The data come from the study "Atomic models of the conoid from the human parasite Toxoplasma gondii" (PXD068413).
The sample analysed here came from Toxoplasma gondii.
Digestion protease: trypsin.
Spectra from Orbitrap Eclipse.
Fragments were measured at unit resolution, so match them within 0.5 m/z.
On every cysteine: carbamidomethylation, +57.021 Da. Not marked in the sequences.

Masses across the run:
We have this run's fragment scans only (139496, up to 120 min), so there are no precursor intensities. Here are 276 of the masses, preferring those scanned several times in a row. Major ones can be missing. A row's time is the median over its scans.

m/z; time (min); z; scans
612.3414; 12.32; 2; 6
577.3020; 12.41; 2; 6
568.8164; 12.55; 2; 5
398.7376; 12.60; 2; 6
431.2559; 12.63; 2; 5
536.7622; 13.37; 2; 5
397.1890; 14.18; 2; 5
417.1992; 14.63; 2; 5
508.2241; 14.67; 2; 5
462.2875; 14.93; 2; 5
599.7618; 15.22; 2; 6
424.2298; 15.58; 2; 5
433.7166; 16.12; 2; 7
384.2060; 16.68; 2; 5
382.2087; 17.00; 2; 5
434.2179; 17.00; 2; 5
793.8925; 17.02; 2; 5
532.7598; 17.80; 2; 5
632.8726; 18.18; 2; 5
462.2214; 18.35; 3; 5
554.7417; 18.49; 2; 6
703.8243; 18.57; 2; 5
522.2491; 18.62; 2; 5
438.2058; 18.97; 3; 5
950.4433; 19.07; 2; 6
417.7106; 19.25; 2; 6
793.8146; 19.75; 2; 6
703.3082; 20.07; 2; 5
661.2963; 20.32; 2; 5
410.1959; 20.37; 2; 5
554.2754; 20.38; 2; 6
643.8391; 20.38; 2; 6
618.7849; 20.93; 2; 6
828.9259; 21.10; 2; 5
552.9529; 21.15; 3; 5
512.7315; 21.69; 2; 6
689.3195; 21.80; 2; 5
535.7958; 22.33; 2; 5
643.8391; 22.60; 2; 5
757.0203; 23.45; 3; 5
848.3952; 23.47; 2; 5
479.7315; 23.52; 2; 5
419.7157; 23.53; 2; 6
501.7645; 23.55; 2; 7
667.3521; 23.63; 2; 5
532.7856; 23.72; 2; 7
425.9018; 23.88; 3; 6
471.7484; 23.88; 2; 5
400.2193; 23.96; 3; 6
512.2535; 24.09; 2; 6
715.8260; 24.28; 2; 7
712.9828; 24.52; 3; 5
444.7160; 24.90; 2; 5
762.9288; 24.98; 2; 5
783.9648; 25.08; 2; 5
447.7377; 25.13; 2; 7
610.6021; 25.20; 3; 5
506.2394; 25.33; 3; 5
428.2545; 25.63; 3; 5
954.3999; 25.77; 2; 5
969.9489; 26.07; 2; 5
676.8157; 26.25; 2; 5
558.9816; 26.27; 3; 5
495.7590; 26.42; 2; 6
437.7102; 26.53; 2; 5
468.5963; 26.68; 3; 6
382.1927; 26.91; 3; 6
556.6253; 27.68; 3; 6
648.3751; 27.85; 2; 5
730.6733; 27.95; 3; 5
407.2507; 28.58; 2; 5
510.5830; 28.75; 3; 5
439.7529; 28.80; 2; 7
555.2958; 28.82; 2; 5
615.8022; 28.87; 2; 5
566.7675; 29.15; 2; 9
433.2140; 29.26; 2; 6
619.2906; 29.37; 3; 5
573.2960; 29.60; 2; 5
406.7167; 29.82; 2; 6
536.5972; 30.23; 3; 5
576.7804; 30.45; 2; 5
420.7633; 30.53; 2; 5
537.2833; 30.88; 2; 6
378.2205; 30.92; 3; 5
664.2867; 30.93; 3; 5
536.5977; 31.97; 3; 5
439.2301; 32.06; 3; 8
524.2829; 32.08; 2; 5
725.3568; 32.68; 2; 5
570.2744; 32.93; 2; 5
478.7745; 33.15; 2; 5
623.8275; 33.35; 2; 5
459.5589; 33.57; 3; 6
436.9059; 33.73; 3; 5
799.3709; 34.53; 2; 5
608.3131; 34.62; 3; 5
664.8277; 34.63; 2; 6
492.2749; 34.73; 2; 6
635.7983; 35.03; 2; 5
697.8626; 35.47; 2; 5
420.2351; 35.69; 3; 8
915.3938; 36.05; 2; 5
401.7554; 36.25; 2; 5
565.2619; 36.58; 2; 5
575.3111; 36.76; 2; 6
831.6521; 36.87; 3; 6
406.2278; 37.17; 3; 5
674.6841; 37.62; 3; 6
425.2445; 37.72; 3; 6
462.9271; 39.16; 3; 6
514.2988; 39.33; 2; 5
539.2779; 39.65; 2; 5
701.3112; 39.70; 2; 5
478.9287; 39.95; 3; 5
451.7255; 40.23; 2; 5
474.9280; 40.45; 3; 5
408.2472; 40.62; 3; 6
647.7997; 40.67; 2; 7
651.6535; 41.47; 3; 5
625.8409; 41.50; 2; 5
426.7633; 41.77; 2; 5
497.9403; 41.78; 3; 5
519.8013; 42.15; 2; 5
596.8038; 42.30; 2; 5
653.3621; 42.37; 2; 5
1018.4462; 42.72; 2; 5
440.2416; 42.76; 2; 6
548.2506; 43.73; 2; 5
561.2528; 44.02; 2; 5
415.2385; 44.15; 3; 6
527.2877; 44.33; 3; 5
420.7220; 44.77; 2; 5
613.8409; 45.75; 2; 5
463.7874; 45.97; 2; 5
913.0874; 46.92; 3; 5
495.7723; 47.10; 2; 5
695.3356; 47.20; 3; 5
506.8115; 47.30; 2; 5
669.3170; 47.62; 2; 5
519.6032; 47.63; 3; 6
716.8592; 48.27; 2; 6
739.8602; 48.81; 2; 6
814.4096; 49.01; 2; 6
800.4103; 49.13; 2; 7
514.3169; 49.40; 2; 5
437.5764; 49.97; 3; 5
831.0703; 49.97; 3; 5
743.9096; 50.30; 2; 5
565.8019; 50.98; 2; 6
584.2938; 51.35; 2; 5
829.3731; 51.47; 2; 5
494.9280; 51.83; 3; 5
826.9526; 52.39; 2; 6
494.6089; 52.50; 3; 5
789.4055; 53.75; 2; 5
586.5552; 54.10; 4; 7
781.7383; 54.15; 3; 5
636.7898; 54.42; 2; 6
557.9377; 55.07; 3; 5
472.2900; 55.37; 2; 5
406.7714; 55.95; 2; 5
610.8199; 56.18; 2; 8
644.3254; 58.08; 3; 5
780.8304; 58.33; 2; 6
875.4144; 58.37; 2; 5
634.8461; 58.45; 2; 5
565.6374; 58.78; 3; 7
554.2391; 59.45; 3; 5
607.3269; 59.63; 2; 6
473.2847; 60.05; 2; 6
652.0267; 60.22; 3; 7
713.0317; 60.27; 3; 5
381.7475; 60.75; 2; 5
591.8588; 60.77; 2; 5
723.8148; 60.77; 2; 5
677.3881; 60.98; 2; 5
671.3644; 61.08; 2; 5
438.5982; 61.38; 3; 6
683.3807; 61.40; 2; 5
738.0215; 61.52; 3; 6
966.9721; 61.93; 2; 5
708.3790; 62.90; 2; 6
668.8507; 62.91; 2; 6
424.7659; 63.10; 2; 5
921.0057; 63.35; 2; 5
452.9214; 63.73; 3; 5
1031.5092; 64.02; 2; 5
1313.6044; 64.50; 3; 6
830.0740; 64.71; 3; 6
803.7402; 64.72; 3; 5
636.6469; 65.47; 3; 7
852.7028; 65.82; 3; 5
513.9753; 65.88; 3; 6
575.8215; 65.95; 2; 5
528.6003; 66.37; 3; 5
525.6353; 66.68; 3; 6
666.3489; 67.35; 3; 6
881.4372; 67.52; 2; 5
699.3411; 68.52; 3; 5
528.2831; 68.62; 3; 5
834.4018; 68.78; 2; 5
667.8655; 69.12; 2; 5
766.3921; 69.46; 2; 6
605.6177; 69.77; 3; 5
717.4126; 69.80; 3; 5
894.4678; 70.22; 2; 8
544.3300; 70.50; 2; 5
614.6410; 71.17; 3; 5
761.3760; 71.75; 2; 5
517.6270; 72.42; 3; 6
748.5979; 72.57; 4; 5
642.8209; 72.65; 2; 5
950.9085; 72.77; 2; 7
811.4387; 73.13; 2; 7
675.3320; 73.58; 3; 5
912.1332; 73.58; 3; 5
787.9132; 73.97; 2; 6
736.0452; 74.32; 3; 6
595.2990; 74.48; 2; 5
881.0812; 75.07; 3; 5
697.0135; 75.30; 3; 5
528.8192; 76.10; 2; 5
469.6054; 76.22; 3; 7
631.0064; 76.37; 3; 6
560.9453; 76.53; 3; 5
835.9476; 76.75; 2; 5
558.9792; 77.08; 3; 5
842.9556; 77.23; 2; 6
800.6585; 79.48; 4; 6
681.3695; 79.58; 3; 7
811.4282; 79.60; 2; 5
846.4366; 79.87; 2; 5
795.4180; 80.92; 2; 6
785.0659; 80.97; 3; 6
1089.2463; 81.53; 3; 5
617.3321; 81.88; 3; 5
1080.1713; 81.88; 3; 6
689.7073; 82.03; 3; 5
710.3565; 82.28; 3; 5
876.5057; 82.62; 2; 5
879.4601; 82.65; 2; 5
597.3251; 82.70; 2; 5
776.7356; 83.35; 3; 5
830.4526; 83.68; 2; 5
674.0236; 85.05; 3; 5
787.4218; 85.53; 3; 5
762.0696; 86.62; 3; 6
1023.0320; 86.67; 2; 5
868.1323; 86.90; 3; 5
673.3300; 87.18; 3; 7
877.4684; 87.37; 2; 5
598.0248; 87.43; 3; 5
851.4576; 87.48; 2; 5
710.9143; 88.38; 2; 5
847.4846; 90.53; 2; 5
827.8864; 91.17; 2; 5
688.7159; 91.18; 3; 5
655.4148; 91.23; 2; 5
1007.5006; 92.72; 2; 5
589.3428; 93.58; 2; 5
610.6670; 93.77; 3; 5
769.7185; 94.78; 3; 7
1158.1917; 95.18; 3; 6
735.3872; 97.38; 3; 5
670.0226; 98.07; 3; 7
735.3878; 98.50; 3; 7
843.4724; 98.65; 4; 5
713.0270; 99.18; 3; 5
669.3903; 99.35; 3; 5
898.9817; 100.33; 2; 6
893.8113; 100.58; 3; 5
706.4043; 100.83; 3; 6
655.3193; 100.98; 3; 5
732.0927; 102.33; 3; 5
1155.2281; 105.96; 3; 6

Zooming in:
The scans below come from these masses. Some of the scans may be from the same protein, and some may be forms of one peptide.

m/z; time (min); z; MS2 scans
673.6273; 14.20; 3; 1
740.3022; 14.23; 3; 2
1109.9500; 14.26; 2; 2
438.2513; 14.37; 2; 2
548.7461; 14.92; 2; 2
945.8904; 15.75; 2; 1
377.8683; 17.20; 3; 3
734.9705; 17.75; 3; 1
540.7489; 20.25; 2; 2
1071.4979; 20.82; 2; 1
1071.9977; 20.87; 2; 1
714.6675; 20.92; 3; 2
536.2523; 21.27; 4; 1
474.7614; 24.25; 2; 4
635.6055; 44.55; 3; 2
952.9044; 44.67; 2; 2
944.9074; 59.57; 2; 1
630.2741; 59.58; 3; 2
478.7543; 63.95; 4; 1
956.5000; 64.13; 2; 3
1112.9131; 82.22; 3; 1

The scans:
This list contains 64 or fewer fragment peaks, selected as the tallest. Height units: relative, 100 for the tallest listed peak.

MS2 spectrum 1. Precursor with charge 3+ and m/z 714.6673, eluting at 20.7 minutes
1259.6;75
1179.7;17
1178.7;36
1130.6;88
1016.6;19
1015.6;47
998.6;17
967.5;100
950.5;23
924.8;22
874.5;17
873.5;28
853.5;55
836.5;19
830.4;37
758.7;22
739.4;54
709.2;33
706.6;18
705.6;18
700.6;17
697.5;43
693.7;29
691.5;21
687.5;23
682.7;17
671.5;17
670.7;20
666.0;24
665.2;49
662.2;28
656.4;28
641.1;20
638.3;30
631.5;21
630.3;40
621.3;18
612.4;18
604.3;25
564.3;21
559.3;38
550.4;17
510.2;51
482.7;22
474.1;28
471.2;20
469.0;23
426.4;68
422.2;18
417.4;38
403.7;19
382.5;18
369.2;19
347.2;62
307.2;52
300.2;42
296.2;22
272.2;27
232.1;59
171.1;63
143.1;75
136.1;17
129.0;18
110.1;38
Peak assignments: 307.2 y2, 422.2 y3, 559.3 y4, 630.3 y5, 830.4 y7, 1015.6 y9, 1178.7 y10, 758.7 y13++, 662.2 y17+++, 296.2 b3, 426.4 b8++, 482.7 b9++, 564.3 b10++, 700.6 b13++, 998.6 b18++, 691.5 b13-H2O++, 110.1 imm H, 136.1 imm Y, 631.5 y5 iso1, 1016.6 y9 iso1, 1179.7 y10 iso1
Matches:
* TGHAM(+15.99)LHSLYGQSLAHDCK: confident
From: Succinate dehydrogenase [ubiquinone] flavoprotein subunit, mitochondrial (TGME49_215590, A0A125YI83)

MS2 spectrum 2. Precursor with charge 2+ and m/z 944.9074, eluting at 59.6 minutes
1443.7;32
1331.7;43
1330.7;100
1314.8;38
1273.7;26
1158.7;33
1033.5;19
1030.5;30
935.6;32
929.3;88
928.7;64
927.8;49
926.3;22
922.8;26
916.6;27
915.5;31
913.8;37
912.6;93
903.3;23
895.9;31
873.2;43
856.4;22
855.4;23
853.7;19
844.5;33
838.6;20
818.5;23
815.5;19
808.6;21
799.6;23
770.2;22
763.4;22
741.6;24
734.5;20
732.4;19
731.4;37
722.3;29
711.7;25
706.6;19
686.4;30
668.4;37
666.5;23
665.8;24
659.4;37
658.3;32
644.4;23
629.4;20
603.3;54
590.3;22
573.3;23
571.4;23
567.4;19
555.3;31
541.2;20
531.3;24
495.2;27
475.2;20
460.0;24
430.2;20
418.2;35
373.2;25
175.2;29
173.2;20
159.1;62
Peak assignments: 175.2 y1, 603.3 y4, 844.5 y6, 915.5 y7, 1030.5 y8, 1158.7 y9, 1273.7 y10, 1330.7 y11, 665.8 y11++, 1443.7 y12, 815.5 y13++, 873.2 y14++, 541.2 b5-H2O, 531.3 a5, 731.4 y5 or b7, 159.1 imm W, 1331.7 y11 iso1
Matches:
* GSDWLGDQDAIQHMCR: confident
From: Succinate dehydrogenase [ubiquinone] flavoprotein subunit, mitochondrial (TGME49_215590, A0A125YI83)

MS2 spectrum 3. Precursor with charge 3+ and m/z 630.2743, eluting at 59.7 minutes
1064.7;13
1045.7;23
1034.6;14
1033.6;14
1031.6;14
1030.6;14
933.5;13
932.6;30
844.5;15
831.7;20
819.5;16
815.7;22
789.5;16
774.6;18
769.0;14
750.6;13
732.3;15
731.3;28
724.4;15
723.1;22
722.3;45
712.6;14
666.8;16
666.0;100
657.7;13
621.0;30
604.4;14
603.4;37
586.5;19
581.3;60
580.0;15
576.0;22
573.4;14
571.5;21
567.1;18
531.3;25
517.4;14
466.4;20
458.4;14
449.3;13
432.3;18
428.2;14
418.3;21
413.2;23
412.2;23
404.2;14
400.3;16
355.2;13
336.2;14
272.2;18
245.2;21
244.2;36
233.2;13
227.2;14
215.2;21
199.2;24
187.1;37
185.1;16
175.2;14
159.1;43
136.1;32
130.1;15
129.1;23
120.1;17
Same neutral mass as scan 2, at another charge and at about the same time. Shared peaks include scan 2's y1, y4, y6, y8, y11++ and y13++.
Peak assignments: 175.2 y1, 466.4 y3, 603.4 y4, 844.5 y6, 458.4 y7++, 1030.6 y8, 666.0 y11++, 722.3 y12++, 815.7 y13++, 1045.7 b10, 712.6 b13++, 428.2 b4-H2O, 580.0 y9++ or b11++, 731.3 y5 or b7, 159.1 imm W, 604.4 y4 iso1
Matches:
* GSDWLGDQDAIQHMCR: confident
From: Succinate dehydrogenase [ubiquinone] flavoprotein subunit, mitochondrial (TGME49_215590, A0A125YI83)

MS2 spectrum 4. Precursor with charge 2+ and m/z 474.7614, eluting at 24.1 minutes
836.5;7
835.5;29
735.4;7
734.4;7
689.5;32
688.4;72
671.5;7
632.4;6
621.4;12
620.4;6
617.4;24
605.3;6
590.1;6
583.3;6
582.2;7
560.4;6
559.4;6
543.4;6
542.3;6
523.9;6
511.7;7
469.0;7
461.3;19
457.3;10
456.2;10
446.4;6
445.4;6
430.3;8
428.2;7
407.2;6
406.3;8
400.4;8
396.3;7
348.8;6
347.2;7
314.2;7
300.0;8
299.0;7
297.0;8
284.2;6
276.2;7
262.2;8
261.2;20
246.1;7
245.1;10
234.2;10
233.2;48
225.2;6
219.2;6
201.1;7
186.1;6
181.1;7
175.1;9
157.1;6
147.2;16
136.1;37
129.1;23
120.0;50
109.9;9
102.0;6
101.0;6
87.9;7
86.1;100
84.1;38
Peak assignments: 147.2 y1, 276.2 y2, 347.2 y3, 461.3 y4, 617.4 y6, 688.4 y7, 835.5 y8, 261.2 b2, 129.1 y1-H2O, 542.3 y5-H2O, 314.2 b3-H2O, 233.2 a2, 120.0 imm F, 689.5 y7 iso1, 836.5 y8 iso1
Matches:
* IFAGVNAEK: confident
From: Succinate dehydrogenase [ubiquinone] flavoprotein subunit, mitochondrial (TGME49_215590, A0A125YI83)

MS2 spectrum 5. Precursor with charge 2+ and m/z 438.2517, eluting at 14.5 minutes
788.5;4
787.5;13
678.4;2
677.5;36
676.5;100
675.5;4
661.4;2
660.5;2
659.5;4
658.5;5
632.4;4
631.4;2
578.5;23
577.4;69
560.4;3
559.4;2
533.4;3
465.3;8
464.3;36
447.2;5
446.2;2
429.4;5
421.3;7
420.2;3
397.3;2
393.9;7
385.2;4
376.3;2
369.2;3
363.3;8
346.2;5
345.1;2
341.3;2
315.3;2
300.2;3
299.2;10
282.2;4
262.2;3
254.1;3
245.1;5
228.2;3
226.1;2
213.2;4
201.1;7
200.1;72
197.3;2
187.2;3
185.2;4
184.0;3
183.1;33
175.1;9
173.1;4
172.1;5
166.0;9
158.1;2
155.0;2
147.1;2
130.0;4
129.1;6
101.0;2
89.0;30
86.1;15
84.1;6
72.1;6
Peak assignments: 175.1 y1, 262.2 y2, 363.3 y3, 464.3 y4, 577.4 y5, 676.5 y6, 200.1 b2, 299.2 b3, 245.1 y2-NH3, 346.2 y3-NH3, 446.2 y4-H2O, 447.2 y4-NH3, 559.4 y5-H2O, 560.4 y5-NH3, 658.5 y6-H2O, 787.5 y7-NH3, 183.1 b2-NH3, 282.2 b3-NH3, 172.1 a2, 72.1 imm V, 86.1 imm L/I, 465.3 y4 iso1, 578.5 y5 iso1, 677.5 y6 iso1, 788.5 y7-NH3 iso1
Matches:
* AQVLTTSR: confident
From: Succinate dehydrogenase [ubiquinone] flavoprotein subunit, mitochondrial (TGME49_215590, A0A125YI83)

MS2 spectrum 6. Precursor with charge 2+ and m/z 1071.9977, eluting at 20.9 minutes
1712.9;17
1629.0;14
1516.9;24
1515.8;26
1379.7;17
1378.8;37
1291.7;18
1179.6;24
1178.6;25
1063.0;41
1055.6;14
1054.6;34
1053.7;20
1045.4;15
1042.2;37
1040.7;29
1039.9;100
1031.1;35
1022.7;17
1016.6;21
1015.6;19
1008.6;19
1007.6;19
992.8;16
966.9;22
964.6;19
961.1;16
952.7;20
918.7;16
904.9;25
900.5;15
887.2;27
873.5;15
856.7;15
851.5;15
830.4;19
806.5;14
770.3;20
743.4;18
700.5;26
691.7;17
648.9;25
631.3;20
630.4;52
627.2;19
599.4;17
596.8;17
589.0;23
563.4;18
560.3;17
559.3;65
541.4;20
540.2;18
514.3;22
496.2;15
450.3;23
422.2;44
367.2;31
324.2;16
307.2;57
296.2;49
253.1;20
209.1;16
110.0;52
Peak assignments: 307.2 y2, 422.2 y3, 559.3 y4, 630.4 y5, 743.4 y6, 830.4 y7, 1015.6 y9, 1178.6 y10, 1291.7 y11, 1378.8 y12, 1515.8 y13, 1629.0 y14, 296.2 b3, 367.2 b4, 514.3 b5, 627.2 b6, 851.5 b8, 964.6 b9, 700.5 b13++, 918.7 b17++, 541.4 y4-H2O, 496.2 b5-H2O, 599.4 a6, 110.0 imm H, 560.3 y4 iso1, 631.3 y5 iso1, 1379.7 y12 iso1, 1516.9 y13 iso1
Matches:
* TGHAM(+15.99)LHSLYGQSLAHDCK isolated at M+1: confident
From: Succinate dehydrogenase [ubiquinone] flavoprotein subunit, mitochondrial (TGME49_215590, A0A125YI83)

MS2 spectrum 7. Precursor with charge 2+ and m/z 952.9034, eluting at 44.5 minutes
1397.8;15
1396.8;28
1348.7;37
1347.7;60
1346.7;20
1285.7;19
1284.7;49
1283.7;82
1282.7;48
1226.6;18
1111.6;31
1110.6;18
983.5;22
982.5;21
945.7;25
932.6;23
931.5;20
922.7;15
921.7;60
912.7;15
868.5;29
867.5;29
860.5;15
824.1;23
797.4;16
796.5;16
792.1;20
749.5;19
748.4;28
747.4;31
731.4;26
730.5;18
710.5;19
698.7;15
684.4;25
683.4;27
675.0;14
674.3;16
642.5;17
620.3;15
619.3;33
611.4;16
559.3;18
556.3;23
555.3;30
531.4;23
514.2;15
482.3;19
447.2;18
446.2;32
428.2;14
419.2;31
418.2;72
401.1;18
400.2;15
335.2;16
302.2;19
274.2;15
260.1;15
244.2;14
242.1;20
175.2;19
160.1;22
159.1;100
Relative to scan 3, the neutral mass is about 15.99 Da heavier. Recurring here: that scan's y1. Moved by the same mass: that scan's y3 to 482.3, y4 to 619.3, y6 to 860.5.
Peak assignments: 175.2 y1, 335.2 y2, 482.3 y3, 619.3 y4, 747.4 y5, 860.5 y6, 931.5 y7, 1346.7 y11, 260.1 b3, 446.2 b4, 559.3 b5, 731.4 b7, 242.1 b3-H2O, 428.2 b4-H2O, 418.2 a4, 531.4 a5, 159.1 imm W, 620.3 y4 iso1
Matches:
* GSDWLGDQDAIQHM(+15.99)CR: confident
From: Succinate dehydrogenase [ubiquinone] flavoprotein subunit, mitochondrial (TGME49_215590, A0A125YI83)

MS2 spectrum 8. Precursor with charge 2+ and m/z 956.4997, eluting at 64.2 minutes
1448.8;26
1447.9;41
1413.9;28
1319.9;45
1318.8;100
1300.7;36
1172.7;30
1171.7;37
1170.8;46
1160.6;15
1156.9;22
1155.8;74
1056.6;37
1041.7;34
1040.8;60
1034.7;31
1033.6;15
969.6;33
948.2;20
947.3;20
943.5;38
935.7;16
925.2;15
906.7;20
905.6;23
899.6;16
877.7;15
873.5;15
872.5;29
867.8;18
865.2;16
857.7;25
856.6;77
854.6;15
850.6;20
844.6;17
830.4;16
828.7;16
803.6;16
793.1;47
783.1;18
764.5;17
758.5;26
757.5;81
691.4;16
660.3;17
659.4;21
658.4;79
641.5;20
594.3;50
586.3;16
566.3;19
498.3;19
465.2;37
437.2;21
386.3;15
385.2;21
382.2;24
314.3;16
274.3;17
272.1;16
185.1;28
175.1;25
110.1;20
Peak assignments: 175.1 y1, 658.4 y8, 856.6 y10, 969.6 y11, 1040.8 y12, 1155.8 y13, 1318.8 y14, 1447.9 y15, 793.1 y16++, 850.6 y17++, 465.2 b4, 594.3 b5, 872.5 b7, 943.5 b8, 1056.6 b9, 185.1 a2, 437.2 a4, 566.3 a5, 757.5 y9 or b6, 110.1 imm H, 659.4 y8 iso1, 857.7 y10 iso1, 873.5 b7 iso1, 1041.7 y12 iso1, 1156.9 y13 iso1, 1319.9 y14 iso1, 1448.8 y15 iso1
Matches:
* VIDHEYDAIVVGAGGAGLR: confident
From: Succinate dehydrogenase [ubiquinone] flavoprotein subunit, mitochondrial (TGME49_215590, A0A125YI83)

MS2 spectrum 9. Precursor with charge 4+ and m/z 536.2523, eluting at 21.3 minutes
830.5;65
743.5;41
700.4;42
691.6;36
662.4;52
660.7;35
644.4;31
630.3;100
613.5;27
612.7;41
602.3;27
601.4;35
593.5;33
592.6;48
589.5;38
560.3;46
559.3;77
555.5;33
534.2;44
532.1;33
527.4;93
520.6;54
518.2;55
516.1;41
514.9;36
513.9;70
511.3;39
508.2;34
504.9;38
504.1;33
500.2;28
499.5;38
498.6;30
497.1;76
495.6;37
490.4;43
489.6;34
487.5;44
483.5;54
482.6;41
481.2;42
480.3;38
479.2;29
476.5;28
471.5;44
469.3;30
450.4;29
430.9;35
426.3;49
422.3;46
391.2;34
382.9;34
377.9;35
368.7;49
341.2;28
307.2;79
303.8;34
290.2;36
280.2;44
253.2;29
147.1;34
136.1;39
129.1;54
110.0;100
The same neutral mass as scan 1, at another charge. Recurring here: scan 1's b13++, y2, y3, y4, y5 and y7.
Peak assignments: 147.1 y1, 307.2 y2, 422.3 y3, 559.3 y4, 630.3 y5, 743.5 y6, 830.5 y7, 508.2 y9++, 382.9 b7++, 700.4 b13++, 532.1 precursor-H2O++++, 110.0 imm H, 136.1 imm Y
Matches:
* TGHAM(+15.99)LHSLYGQSLAHDCK: confident
From: Succinate dehydrogenase [ubiquinone] flavoprotein subunit, mitochondrial (TGME49_215590, A0A125YI83)

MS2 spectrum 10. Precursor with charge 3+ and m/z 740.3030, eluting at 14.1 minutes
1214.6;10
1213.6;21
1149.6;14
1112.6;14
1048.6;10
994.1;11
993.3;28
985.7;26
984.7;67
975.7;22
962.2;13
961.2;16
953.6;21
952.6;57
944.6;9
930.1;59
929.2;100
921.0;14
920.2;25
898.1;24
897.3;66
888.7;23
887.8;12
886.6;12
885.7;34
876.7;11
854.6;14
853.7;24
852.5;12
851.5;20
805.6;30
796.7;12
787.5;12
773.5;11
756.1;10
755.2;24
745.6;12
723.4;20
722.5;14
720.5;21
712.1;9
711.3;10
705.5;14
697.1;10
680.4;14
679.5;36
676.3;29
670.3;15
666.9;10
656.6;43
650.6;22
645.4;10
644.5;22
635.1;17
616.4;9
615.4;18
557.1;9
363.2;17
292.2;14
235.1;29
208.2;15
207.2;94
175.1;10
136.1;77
Peak assignments: 175.1 y1, 679.5 y7, 851.5 y9, 952.6 y10, 1112.6 y11, 557.1 y11++, 1213.6 y12, 755.2 y15++, 805.6 y16++, 885.7 y17++, 929.2 y18++, 993.3 y19++, 235.1 b2, 363.2 b3, 207.2 a2, 711.3 b6 or y14++, 136.1 imm Y, 680.4 y7 iso1, 852.5 y9 iso1, 953.6 y10 iso1, 1214.6 y12 iso1
Matches:
* AYQSCTSAHTCTGDGGGM(+15.99)VSR: confident
From: Succinate dehydrogenase [ubiquinone] flavoprotein subunit, mitochondrial (TGME49_215590, A0A125YI83)

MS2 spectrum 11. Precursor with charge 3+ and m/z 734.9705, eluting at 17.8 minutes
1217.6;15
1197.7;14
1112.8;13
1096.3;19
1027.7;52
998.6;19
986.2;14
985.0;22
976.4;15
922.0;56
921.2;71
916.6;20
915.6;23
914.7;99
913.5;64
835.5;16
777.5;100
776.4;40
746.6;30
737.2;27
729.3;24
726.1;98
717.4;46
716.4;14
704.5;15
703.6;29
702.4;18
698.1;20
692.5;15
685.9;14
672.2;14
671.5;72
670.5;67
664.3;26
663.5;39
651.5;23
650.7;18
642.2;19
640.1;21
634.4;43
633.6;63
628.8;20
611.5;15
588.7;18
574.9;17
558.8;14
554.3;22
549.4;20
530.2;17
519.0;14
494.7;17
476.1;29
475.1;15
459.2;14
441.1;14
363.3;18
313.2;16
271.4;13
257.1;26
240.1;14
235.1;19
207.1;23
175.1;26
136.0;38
Compared with scan 10, the neutral mass is about 16.00 Da lighter. Shared peaks include scan 10's b2, b3 and y1. Moved by the same mass, divided by the ion's charge: that scan's y7 to 663.5, y9 to 835.5, y11 to 1096.3, y12 to 1197.7, y18++ to 921.2.
Peak assignments: 175.1 y1, 549.4 y5, 663.5 y7, 835.5 y9, 1096.3 y11, 1197.7 y12, 703.6 y14++, 921.2 y18++, 985.0 y19++, 235.1 b2, 363.3 b3, 554.3 b10++, 207.1 a2, 729.3 precursor-H2O+++, 136.0 imm Y
Matches:
* AYQSCTSAHTCTGDGGGMVSR: confident
From: Succinate dehydrogenase [ubiquinone] flavoprotein subunit, mitochondrial (TGME49_215590, A0A125YI83)

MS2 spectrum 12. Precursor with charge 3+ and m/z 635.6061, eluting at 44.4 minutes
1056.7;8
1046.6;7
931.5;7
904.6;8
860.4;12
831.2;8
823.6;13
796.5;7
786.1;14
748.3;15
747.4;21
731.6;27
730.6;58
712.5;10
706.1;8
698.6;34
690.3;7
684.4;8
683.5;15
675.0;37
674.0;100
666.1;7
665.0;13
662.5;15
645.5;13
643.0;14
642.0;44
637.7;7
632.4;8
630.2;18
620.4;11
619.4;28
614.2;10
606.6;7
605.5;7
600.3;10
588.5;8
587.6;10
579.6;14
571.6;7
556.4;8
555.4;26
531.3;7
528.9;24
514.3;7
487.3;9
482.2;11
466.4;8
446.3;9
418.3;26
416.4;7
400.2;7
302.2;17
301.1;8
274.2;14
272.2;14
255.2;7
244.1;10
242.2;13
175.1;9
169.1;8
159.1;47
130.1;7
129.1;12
Same neutral mass as scan 7, in a different charge state and at about the same time. Shared peaks include that scan's b4, y1, y3, y4, y5, y6 and y7.
Peak assignments: 175.1 y1, 482.2 y3, 619.4 y4, 747.4 y5, 860.4 y6, 931.5 y7, 466.4 y7++, 1046.6 y8, 645.5 y10++, 674.0 y11++, 730.6 y12++, 823.6 y13++, 446.3 b4, 712.5 b13++, 786.1 b14++, 665.0 y11-H2O++, 418.3 a4, 531.3 a5, 159.1 imm W, 620.4 y4 iso1
Matches:
* GSDWLGDQDAIQHM(+15.99)CR: confident
From: Succinate dehydrogenase [ubiquinone] flavoprotein subunit, mitochondrial (TGME49_215590, A0A125YI83)

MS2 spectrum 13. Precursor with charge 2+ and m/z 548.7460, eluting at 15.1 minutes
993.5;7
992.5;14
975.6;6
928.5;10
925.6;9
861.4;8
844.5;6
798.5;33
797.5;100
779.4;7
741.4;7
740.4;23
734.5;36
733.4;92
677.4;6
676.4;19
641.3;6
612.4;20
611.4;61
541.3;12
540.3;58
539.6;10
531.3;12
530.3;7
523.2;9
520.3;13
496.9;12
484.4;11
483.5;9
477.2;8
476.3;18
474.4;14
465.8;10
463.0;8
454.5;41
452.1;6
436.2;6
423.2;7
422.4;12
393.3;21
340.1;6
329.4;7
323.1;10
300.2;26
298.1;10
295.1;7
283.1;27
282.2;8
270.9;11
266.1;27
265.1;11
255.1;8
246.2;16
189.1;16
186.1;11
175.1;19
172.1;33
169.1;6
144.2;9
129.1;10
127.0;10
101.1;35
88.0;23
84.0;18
Peak assignments: 175.1 y1, 246.2 y2, 393.3 y3, 611.4 y5, 740.4 y6, 797.5 y7, 925.6 y8, 172.1 b2, 300.2 b3, 523.2 y4-NH3, 779.4 y7-H2O, 454.5 y8-H2O++, 282.2 b3-H2O, 283.1 b3-NH3, 340.1 b4-NH3, 144.2 a2, 676.4 a7, 612.4 y5 iso1, 741.4 y6 iso1, 798.5 y7 iso1
Matches:
* NGQGEAFM(+15.99)AR: confident
From: Succinate dehydrogenase [ubiquinone] flavoprotein subunit, mitochondrial (TGME49_215590, A0A125YI83)

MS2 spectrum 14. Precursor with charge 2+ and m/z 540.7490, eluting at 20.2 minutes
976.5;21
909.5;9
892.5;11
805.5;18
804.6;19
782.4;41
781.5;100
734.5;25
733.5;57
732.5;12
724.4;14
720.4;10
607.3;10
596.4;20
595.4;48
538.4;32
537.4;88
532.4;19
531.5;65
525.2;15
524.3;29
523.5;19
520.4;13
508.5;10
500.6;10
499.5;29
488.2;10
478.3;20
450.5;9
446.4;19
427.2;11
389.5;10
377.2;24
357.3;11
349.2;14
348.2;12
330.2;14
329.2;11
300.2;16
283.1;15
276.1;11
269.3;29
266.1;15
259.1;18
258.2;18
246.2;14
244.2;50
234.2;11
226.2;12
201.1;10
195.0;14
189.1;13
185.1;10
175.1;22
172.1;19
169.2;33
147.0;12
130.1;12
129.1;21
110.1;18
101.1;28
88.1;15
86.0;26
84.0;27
Against scan 13, the neutral mass is about 15.99 Da lighter. Shared peaks include scan 13's b2, b3, y1 and y2. Shifted by that mass: scan 13's y3 to 377.2, y5 to 595.4, y6 to 724.4, y7 to 781.5, y8 to 909.5.
Peak assignments: 175.1 y1, 246.2 y2, 377.2 y3, 524.3 y4, 595.4 y5, 724.4 y6, 781.5 y7, 909.5 y8, 172.1 b2, 300.2 b3, 357.3 b4, 283.1 b3-NH3, 329.2 a4, 531.5 precursor-H2O++, 596.4 y5 iso1, 782.4 y7 iso1
Matches:
* NGQGEAFMAR: confident
From: Succinate dehydrogenase [ubiquinone] flavoprotein subunit, mitochondrial (TGME49_215590, A0A125YI83)

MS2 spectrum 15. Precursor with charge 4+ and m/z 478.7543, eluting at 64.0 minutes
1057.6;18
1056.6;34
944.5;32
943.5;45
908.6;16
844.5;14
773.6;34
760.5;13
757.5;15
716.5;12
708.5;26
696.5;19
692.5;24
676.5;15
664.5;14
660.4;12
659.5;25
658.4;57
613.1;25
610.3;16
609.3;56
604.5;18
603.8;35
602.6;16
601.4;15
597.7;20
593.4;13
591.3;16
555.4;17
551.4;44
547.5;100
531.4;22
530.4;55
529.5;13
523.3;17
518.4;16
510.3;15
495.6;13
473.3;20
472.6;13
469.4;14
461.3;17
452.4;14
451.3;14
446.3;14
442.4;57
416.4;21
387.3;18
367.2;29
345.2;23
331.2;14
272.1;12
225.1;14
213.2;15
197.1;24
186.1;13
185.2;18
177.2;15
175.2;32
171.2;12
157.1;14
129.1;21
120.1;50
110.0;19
Same neutral mass as scan 8, at another charge and at about the same time. Recurring here: that scan's b8, b9, y1 and y8.
Peak assignments: 175.2 y1, 345.2 y3, 416.4 y4, 473.3 y5, 530.4 y6, 601.4 y7, 658.4 y8, 213.2 b2, 943.5 b8, 472.6 b8++, 1056.6 b9, 185.2 a2, 844.5 a7, 757.5 y9 or b6, 110.0 imm H, 531.4 y6 iso1, 659.5 y8 iso1, 944.5 b8 iso1, 1057.6 b9 iso1
Matches:
* VIDHEYDAIVVGAGGAGLR: confident
From: Succinate dehydrogenase [ubiquinone] flavoprotein subunit, mitochondrial (TGME49_215590, A0A125YI83)

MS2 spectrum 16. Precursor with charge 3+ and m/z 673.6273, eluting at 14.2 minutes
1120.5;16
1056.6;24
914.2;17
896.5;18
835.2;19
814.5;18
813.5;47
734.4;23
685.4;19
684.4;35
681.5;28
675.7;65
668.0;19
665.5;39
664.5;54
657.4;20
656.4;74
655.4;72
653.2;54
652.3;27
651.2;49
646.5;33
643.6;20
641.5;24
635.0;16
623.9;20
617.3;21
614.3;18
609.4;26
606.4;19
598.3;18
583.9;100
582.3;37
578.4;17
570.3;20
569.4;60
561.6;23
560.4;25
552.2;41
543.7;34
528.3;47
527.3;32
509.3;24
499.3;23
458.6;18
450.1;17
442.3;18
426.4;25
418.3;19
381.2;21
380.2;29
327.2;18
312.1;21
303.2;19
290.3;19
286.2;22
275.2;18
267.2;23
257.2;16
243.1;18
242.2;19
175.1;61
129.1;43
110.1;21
Peak assignments: 175.1 y1, 312.1 y2, 569.4 y5, 684.4 y6, 813.5 y7, 1120.5 y9, 426.4 b3, 242.2 b4++, 582.3 b5, 681.5 b6, 450.1 b8++, 734.4 b7-H2O, 668.0 precursor-H2O+++, 110.1 imm H, 570.3 y5 iso1, 685.4 y6 iso1, 814.5 y7 iso1
Matches:
* KCHGVVAM(+15.99)CM(+15.99)EDGSIHR: confident
From: Succinate dehydrogenase [ubiquinone] flavoprotein subunit, mitochondrial (TGME49_215590, A0A125YI83)

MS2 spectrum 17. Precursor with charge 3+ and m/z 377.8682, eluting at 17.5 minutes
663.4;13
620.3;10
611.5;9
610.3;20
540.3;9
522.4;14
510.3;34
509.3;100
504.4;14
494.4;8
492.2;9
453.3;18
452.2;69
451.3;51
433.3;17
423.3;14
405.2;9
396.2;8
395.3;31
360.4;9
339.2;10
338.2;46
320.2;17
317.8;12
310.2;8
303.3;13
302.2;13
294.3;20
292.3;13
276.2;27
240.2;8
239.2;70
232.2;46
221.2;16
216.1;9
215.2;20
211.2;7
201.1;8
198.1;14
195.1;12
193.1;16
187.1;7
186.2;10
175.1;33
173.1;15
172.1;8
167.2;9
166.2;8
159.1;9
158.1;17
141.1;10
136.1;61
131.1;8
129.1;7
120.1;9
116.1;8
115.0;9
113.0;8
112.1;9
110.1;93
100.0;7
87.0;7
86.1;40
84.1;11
Peak assignments: 175.1 y1, 232.2 y2, 395.3 y3, 452.2 y4, 509.3 y5, 610.3 y6, 239.2 b2, 120.1 b2++, 338.2 b3, 451.3 b4, 522.4 b5, 158.1 y1-NH3, 215.2 y2-NH3, 221.2 b2-H2O, 320.2 b3-H2O, 433.3 b4-H2O, 303.3 b6-H2O++, 360.4 b8-H2O++, 211.2 a2, 310.2 a3, 423.3 a4, 86.1 imm L/I, 110.1 imm H, 136.1 imm Y, 396.2 y3 iso1, 453.3 y4 iso1, 510.3 y5 iso1, 611.5 y6 iso1
Matches:
* HTVLATGGYGR: confident
From: Succinate dehydrogenase [ubiquinone] flavoprotein subunit, mitochondrial (TGME49_215590, A0A125YI83)

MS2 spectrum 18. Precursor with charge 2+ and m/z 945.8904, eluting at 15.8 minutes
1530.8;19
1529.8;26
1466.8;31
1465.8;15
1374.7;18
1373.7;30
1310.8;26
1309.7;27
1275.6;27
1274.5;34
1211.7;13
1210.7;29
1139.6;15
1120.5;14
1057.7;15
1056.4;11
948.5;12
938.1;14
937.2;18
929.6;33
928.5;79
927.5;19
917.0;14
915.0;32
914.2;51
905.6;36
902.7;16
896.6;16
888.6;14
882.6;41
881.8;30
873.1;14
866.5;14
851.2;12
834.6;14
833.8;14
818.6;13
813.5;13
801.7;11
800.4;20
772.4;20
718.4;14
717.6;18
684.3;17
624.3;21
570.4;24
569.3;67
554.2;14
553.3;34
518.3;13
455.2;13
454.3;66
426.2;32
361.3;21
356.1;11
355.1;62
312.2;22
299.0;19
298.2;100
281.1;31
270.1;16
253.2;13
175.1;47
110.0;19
Relative to scan 16, this peptide measures about 128.09 Da lighter. Shared peaks include that scan's y1, y2, y5, y6, y7 and y9. Shifted by that mass: scan 16's b3 to 298.2 (b2 here), b5 to 454.3 (b4 here), b6 to 553.3 (b5 here).
Peak assignments: 175.1 y1, 312.2 y2, 569.3 y5, 684.3 y6, 813.5 y7, 1120.5 y9, 298.2 b2, 355.1 b3, 454.3 b4, 553.3 b5, 624.3 b6, 270.1 a2, 426.2 a4, 937.2 precursor-H2O++, 110.0 imm H, 356.1 b3 iso1, 455.2 b4 iso1, 554.2 b5 iso1, 570.4 y5 iso1
Matches:
* CHGVVAM(+15.99)CM(+15.99)EDGSIHR: confident
From: Succinate dehydrogenase [ubiquinone] flavoprotein subunit, mitochondrial (TGME49_215590, A0A125YI83)

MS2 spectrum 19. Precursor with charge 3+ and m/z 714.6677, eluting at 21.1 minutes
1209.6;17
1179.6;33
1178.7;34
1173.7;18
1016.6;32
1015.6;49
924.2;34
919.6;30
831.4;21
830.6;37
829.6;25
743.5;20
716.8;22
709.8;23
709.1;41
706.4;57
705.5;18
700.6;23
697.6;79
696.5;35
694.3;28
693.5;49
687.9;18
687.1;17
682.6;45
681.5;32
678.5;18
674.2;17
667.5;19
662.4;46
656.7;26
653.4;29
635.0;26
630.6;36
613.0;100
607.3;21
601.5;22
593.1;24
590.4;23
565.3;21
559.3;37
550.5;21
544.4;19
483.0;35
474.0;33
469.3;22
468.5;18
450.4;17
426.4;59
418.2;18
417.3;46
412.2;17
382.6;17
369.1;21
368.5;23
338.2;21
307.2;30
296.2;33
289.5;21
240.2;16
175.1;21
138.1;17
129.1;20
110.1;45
The same neutral mass as scan 9, in a different charge state and at about the same time. Recurring here: scan 9's b13++, y2, y4, y5, y6 and y7.
Peak assignments: 307.2 y2, 559.3 y4, 630.6 y5, 743.5 y6, 830.6 y7, 1015.6 y9, 1178.7 y10, 924.2 y16++, 662.4 y17+++, 296.2 b3, 426.4 b8++, 483.0 b9++, 700.6 b13++, 613.0 b17+++, 474.0 b9-H2O++, 593.1 b11++ or y15+++, 709.1 precursor-H2O+++, 110.1 imm H, 831.4 y7 iso1, 1016.6 y9 iso1
Matches:
* TGHAM(+15.99)LHSLYGQSLAHDCK: confident
From: Succinate dehydrogenase [ubiquinone] flavoprotein subunit, mitochondrial (TGME49_215590, A0A125YI83)

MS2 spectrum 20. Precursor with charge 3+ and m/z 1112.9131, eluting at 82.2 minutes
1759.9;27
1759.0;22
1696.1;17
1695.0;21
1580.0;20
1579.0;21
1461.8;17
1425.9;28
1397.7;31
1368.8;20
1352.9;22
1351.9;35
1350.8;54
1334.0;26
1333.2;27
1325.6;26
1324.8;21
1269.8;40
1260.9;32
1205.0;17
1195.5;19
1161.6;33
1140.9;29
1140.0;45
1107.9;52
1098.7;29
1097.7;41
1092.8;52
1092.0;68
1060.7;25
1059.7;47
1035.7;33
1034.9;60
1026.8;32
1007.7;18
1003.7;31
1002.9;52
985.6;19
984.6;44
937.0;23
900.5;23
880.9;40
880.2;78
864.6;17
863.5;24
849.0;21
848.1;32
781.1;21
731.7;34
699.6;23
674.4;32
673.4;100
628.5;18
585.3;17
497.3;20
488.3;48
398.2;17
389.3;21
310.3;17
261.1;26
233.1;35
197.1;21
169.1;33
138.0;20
Peak assignments: 900.5 y8, 1161.6 y10, 1324.8 y11, 1461.8 y12, 880.2 y15++, 1034.9 y18++, 1140.0 y20++, 1002.9 y27+++, 261.1 b2, 389.3 b4, 488.3 b5, 1059.7 b10, 1269.8 b12, 1579.0 b15, 585.3 b6-NH3, 233.1 a2, 673.4 y5 or b7, 781.1 b15-H2O++ or y13++, 1333.2 y23++ or b25++, 1759.0 b17-H2O or y15, 1060.7 b10 iso1, 1580.0 b15 iso1
Matches:
* IFAGVNAEKEPIPVLPTVHYNM(+15.99)GGIPTNWR: fairly confident
From: Succinate dehydrogenase [ubiquinone] flavoprotein subunit, mitochondrial (TGME49_215590, A0A125YI83)

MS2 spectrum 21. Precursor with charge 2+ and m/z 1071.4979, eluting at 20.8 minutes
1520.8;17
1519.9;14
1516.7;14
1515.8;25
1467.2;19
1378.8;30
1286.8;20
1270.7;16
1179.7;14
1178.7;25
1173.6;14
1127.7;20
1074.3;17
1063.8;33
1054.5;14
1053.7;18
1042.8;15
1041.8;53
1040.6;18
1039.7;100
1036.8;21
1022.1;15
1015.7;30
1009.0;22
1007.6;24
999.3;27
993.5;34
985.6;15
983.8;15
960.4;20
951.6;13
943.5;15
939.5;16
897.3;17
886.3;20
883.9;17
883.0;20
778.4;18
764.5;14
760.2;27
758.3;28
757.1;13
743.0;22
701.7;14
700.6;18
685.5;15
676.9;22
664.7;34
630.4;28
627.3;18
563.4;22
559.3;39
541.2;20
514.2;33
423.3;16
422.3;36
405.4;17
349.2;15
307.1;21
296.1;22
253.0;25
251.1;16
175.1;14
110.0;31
Same neutral mass as scan 19, at another charge and at about the same time. Recurring here: that scan's b3, b13++, y2, y4, y5, y9 and y10.
Peak assignments: 307.1 y2, 422.3 y3, 559.3 y4, 630.4 y5, 1015.7 y9, 1178.7 y10, 1378.8 y12, 1515.8 y13, 296.1 b3, 514.2 b5, 627.3 b6, 764.5 b7, 1127.7 b10, 700.6 b13++, 757.1 b14++, 349.2 b4-H2O, 110.0 imm H, 1179.7 y10 iso1, 1516.7 y13 iso1
Matches:
* TGHAM(+15.99)LHSLYGQSLAHDCK: confident
From: Succinate dehydrogenase [ubiquinone] flavoprotein subunit, mitochondrial (TGME49_215590, A0A125YI83)

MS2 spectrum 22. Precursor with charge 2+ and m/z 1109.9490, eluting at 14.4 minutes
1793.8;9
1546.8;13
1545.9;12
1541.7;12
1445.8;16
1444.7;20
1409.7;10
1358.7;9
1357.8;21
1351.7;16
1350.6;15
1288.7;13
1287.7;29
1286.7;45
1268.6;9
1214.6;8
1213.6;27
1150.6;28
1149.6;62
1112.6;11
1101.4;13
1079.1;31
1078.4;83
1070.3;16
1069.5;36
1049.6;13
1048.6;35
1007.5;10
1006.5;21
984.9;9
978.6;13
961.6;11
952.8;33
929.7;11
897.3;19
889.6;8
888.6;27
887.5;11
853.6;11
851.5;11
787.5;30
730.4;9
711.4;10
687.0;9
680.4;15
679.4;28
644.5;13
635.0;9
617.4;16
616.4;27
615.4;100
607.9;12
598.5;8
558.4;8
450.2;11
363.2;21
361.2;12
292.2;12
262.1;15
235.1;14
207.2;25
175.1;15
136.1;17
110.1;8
Same neutral mass as scan 10, at another charge and at about the same time. Shared peaks include scan 10's b2, b3, y1, y7, y9, y11 and y12.
Peak assignments: 175.1 y1, 262.1 y2, 361.2 y3, 679.4 y7, 851.5 y9, 1112.6 y11, 1213.6 y12, 1350.6 y13, 235.1 b2, 363.2 b3, 450.2 b4, 711.4 b6, 1006.5 b9, 598.5 y12-H2O++, 1351.7 b12-NH3, 207.2 a2, 978.6 a9, 1101.4 precursor-H2O++, 110.1 imm H, 136.1 imm Y, 680.4 y7 iso1, 1007.5 b9 iso1, 1214.6 y12 iso1
Matches:
* AYQSCTSAHTCTGDGGGM(+15.99)VSR: confident
From: Succinate dehydrogenase [ubiquinone] flavoprotein subunit, mitochondrial (TGME49_215590, A0A125YI83)

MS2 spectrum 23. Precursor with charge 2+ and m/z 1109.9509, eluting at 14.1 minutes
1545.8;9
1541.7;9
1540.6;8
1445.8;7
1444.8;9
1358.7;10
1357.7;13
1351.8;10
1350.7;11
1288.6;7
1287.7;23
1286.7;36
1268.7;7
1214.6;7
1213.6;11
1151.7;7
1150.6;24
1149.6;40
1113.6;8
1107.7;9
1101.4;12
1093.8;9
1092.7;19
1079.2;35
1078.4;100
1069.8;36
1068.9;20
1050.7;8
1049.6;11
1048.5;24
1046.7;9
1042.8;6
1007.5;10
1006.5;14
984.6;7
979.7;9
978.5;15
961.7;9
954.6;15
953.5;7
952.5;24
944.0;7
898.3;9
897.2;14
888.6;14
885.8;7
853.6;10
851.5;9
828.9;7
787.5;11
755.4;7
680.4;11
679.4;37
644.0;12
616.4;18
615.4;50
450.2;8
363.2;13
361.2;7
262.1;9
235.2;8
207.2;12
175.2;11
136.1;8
Same neutral mass as scan 10, in a different charge state and at about the same time. The peaks in common include that scan's b2, b3, y1, y7, y10 and y12.
Peak assignments: 175.2 y1, 361.2 y3, 679.4 y7, 952.5 y10, 1213.6 y12, 1350.7 y13, 235.2 b2, 363.2 b3, 450.2 b4, 1006.5 b9, 1107.7 b10, 1540.6 b14, 207.2 a2, 978.5 a9, 851.5 y9 or b8-H2O, 136.1 imm Y, 680.4 y7 iso1, 953.5 y10 iso1, 1007.5 b9 iso1, 1214.6 y12 iso1, 1351.8 y13 iso1, 1541.7 b14 iso1
Matches:
* AYQSCTSAHTCTGDGGGM(+15.99)VSR: confident
From: Succinate dehydrogenase [ubiquinone] flavoprotein subunit, mitochondrial (TGME49_215590, A0A125YI83)

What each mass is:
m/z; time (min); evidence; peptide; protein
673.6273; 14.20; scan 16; KCHGVVAM(+15.99)CM(+15.99)EDGSIHR; Succinate dehydrogenase [ubiquinone] flavoprotein subunit, mitochondrial (A0A125YI83)
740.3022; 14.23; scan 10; AYQSCTSAHTCTGDGGGM(+15.99)VSR; Succinate dehydrogenase [ubiquinone] flavoprotein subunit, mitochondrial (A0A125YI83)
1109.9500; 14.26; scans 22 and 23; AYQSCTSAHTCTGDGGGM(+15.99)VSR; Succinate dehydrogenase [ubiquinone] flavoprotein subunit, mitochondrial (A0A125YI83)
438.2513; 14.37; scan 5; AQVLTTSR; Succinate dehydrogenase [ubiquinone] flavoprotein subunit, mitochondrial (A0A125YI83)
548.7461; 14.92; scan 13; NGQGEAFM(+15.99)AR; Succinate dehydrogenase [ubiquinone] flavoprotein subunit, mitochondrial (A0A125YI83)
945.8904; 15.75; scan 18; CHGVVAM(+15.99)CM(+15.99)EDGSIHR; Succinate dehydrogenase [ubiquinone] flavoprotein subunit, mitochondrial (A0A125YI83)
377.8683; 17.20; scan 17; HTVLATGGYGR; Succinate dehydrogenase [ubiquinone] flavoprotein subunit, mitochondrial (A0A125YI83)
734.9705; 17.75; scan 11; AYQSCTSAHTCTGDGGGMVSR; Succinate dehydrogenase [ubiquinone] flavoprotein subunit, mitochondrial (A0A125YI83)
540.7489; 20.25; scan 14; NGQGEAFMAR; Succinate dehydrogenase [ubiquinone] flavoprotein subunit, mitochondrial (A0A125YI83)
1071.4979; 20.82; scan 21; TGHAM(+15.99)LHSLYGQSLAHDCK; Succinate dehydrogenase [ubiquinone] flavoprotein subunit, mitochondrial (A0A125YI83)
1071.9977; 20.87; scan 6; TGHAM(+15.99)LHSLYGQSLAHDCK isolated at M+1; Succinate dehydrogenase [ubiquinone] flavoprotein subunit, mitochondrial (A0A125YI83)
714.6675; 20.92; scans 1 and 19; TGHAM(+15.99)LHSLYGQSLAHDCK; Succinate dehydrogenase [ubiquinone] flavoprotein subunit, mitochondrial (A0A125YI83)
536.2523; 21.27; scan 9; TGHAM(+15.99)LHSLYGQSLAHDCK; Succinate dehydrogenase [ubiquinone] flavoprotein subunit, mitochondrial (A0A125YI83)
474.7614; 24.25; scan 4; IFAGVNAEK; Succinate dehydrogenase [ubiquinone] flavoprotein subunit, mitochondrial (A0A125YI83)
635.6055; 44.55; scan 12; GSDWLGDQDAIQHM(+15.99)CR; Succinate dehydrogenase [ubiquinone] flavoprotein subunit, mitochondrial (A0A125YI83)
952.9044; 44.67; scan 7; GSDWLGDQDAIQHM(+15.99)CR; Succinate dehydrogenase [ubiquinone] flavoprotein subunit, mitochondrial (A0A125YI83)
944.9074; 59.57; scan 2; GSDWLGDQDAIQHMCR; Succinate dehydrogenase [ubiquinone] flavoprotein subunit, mitochondrial (A0A125YI83)
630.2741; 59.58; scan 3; GSDWLGDQDAIQHMCR; Succinate dehydrogenase [ubiquinone] flavoprotein subunit, mitochondrial (A0A125YI83)
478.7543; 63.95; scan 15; VIDHEYDAIVVGAGGAGLR; Succinate dehydrogenase [ubiquinone] flavoprotein subunit, mitochondrial (A0A125YI83)
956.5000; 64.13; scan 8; VIDHEYDAIVVGAGGAGLR; Succinate dehydrogenase [ubiquinone] flavoprotein subunit, mitochondrial (A0A125YI83)
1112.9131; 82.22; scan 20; IFAGVNAEKEPIPVLPTVHYNM(+15.99)GGIPTNWR; Succinate dehydrogenase [ubiquinone] flavoprotein subunit, mitochondrial (A0A125YI83)

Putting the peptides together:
- Scans 1, 2, 3, 4, 5, 6, 7, 8, 9, 10, 11, 12, 13, 14, 15, 16, 17, 18, 19, 20, 21, 22 and 23: 11 peptides of Succinate dehydrogenase [ubiquinone] flavoprotein subunit, mitochondrial (TGME49_215590, A0A125YI83). These scans cover residues 69-87, 141-156, 208-226, 246-262, 267-298, 336-345 and 405-442 of its 669 residues.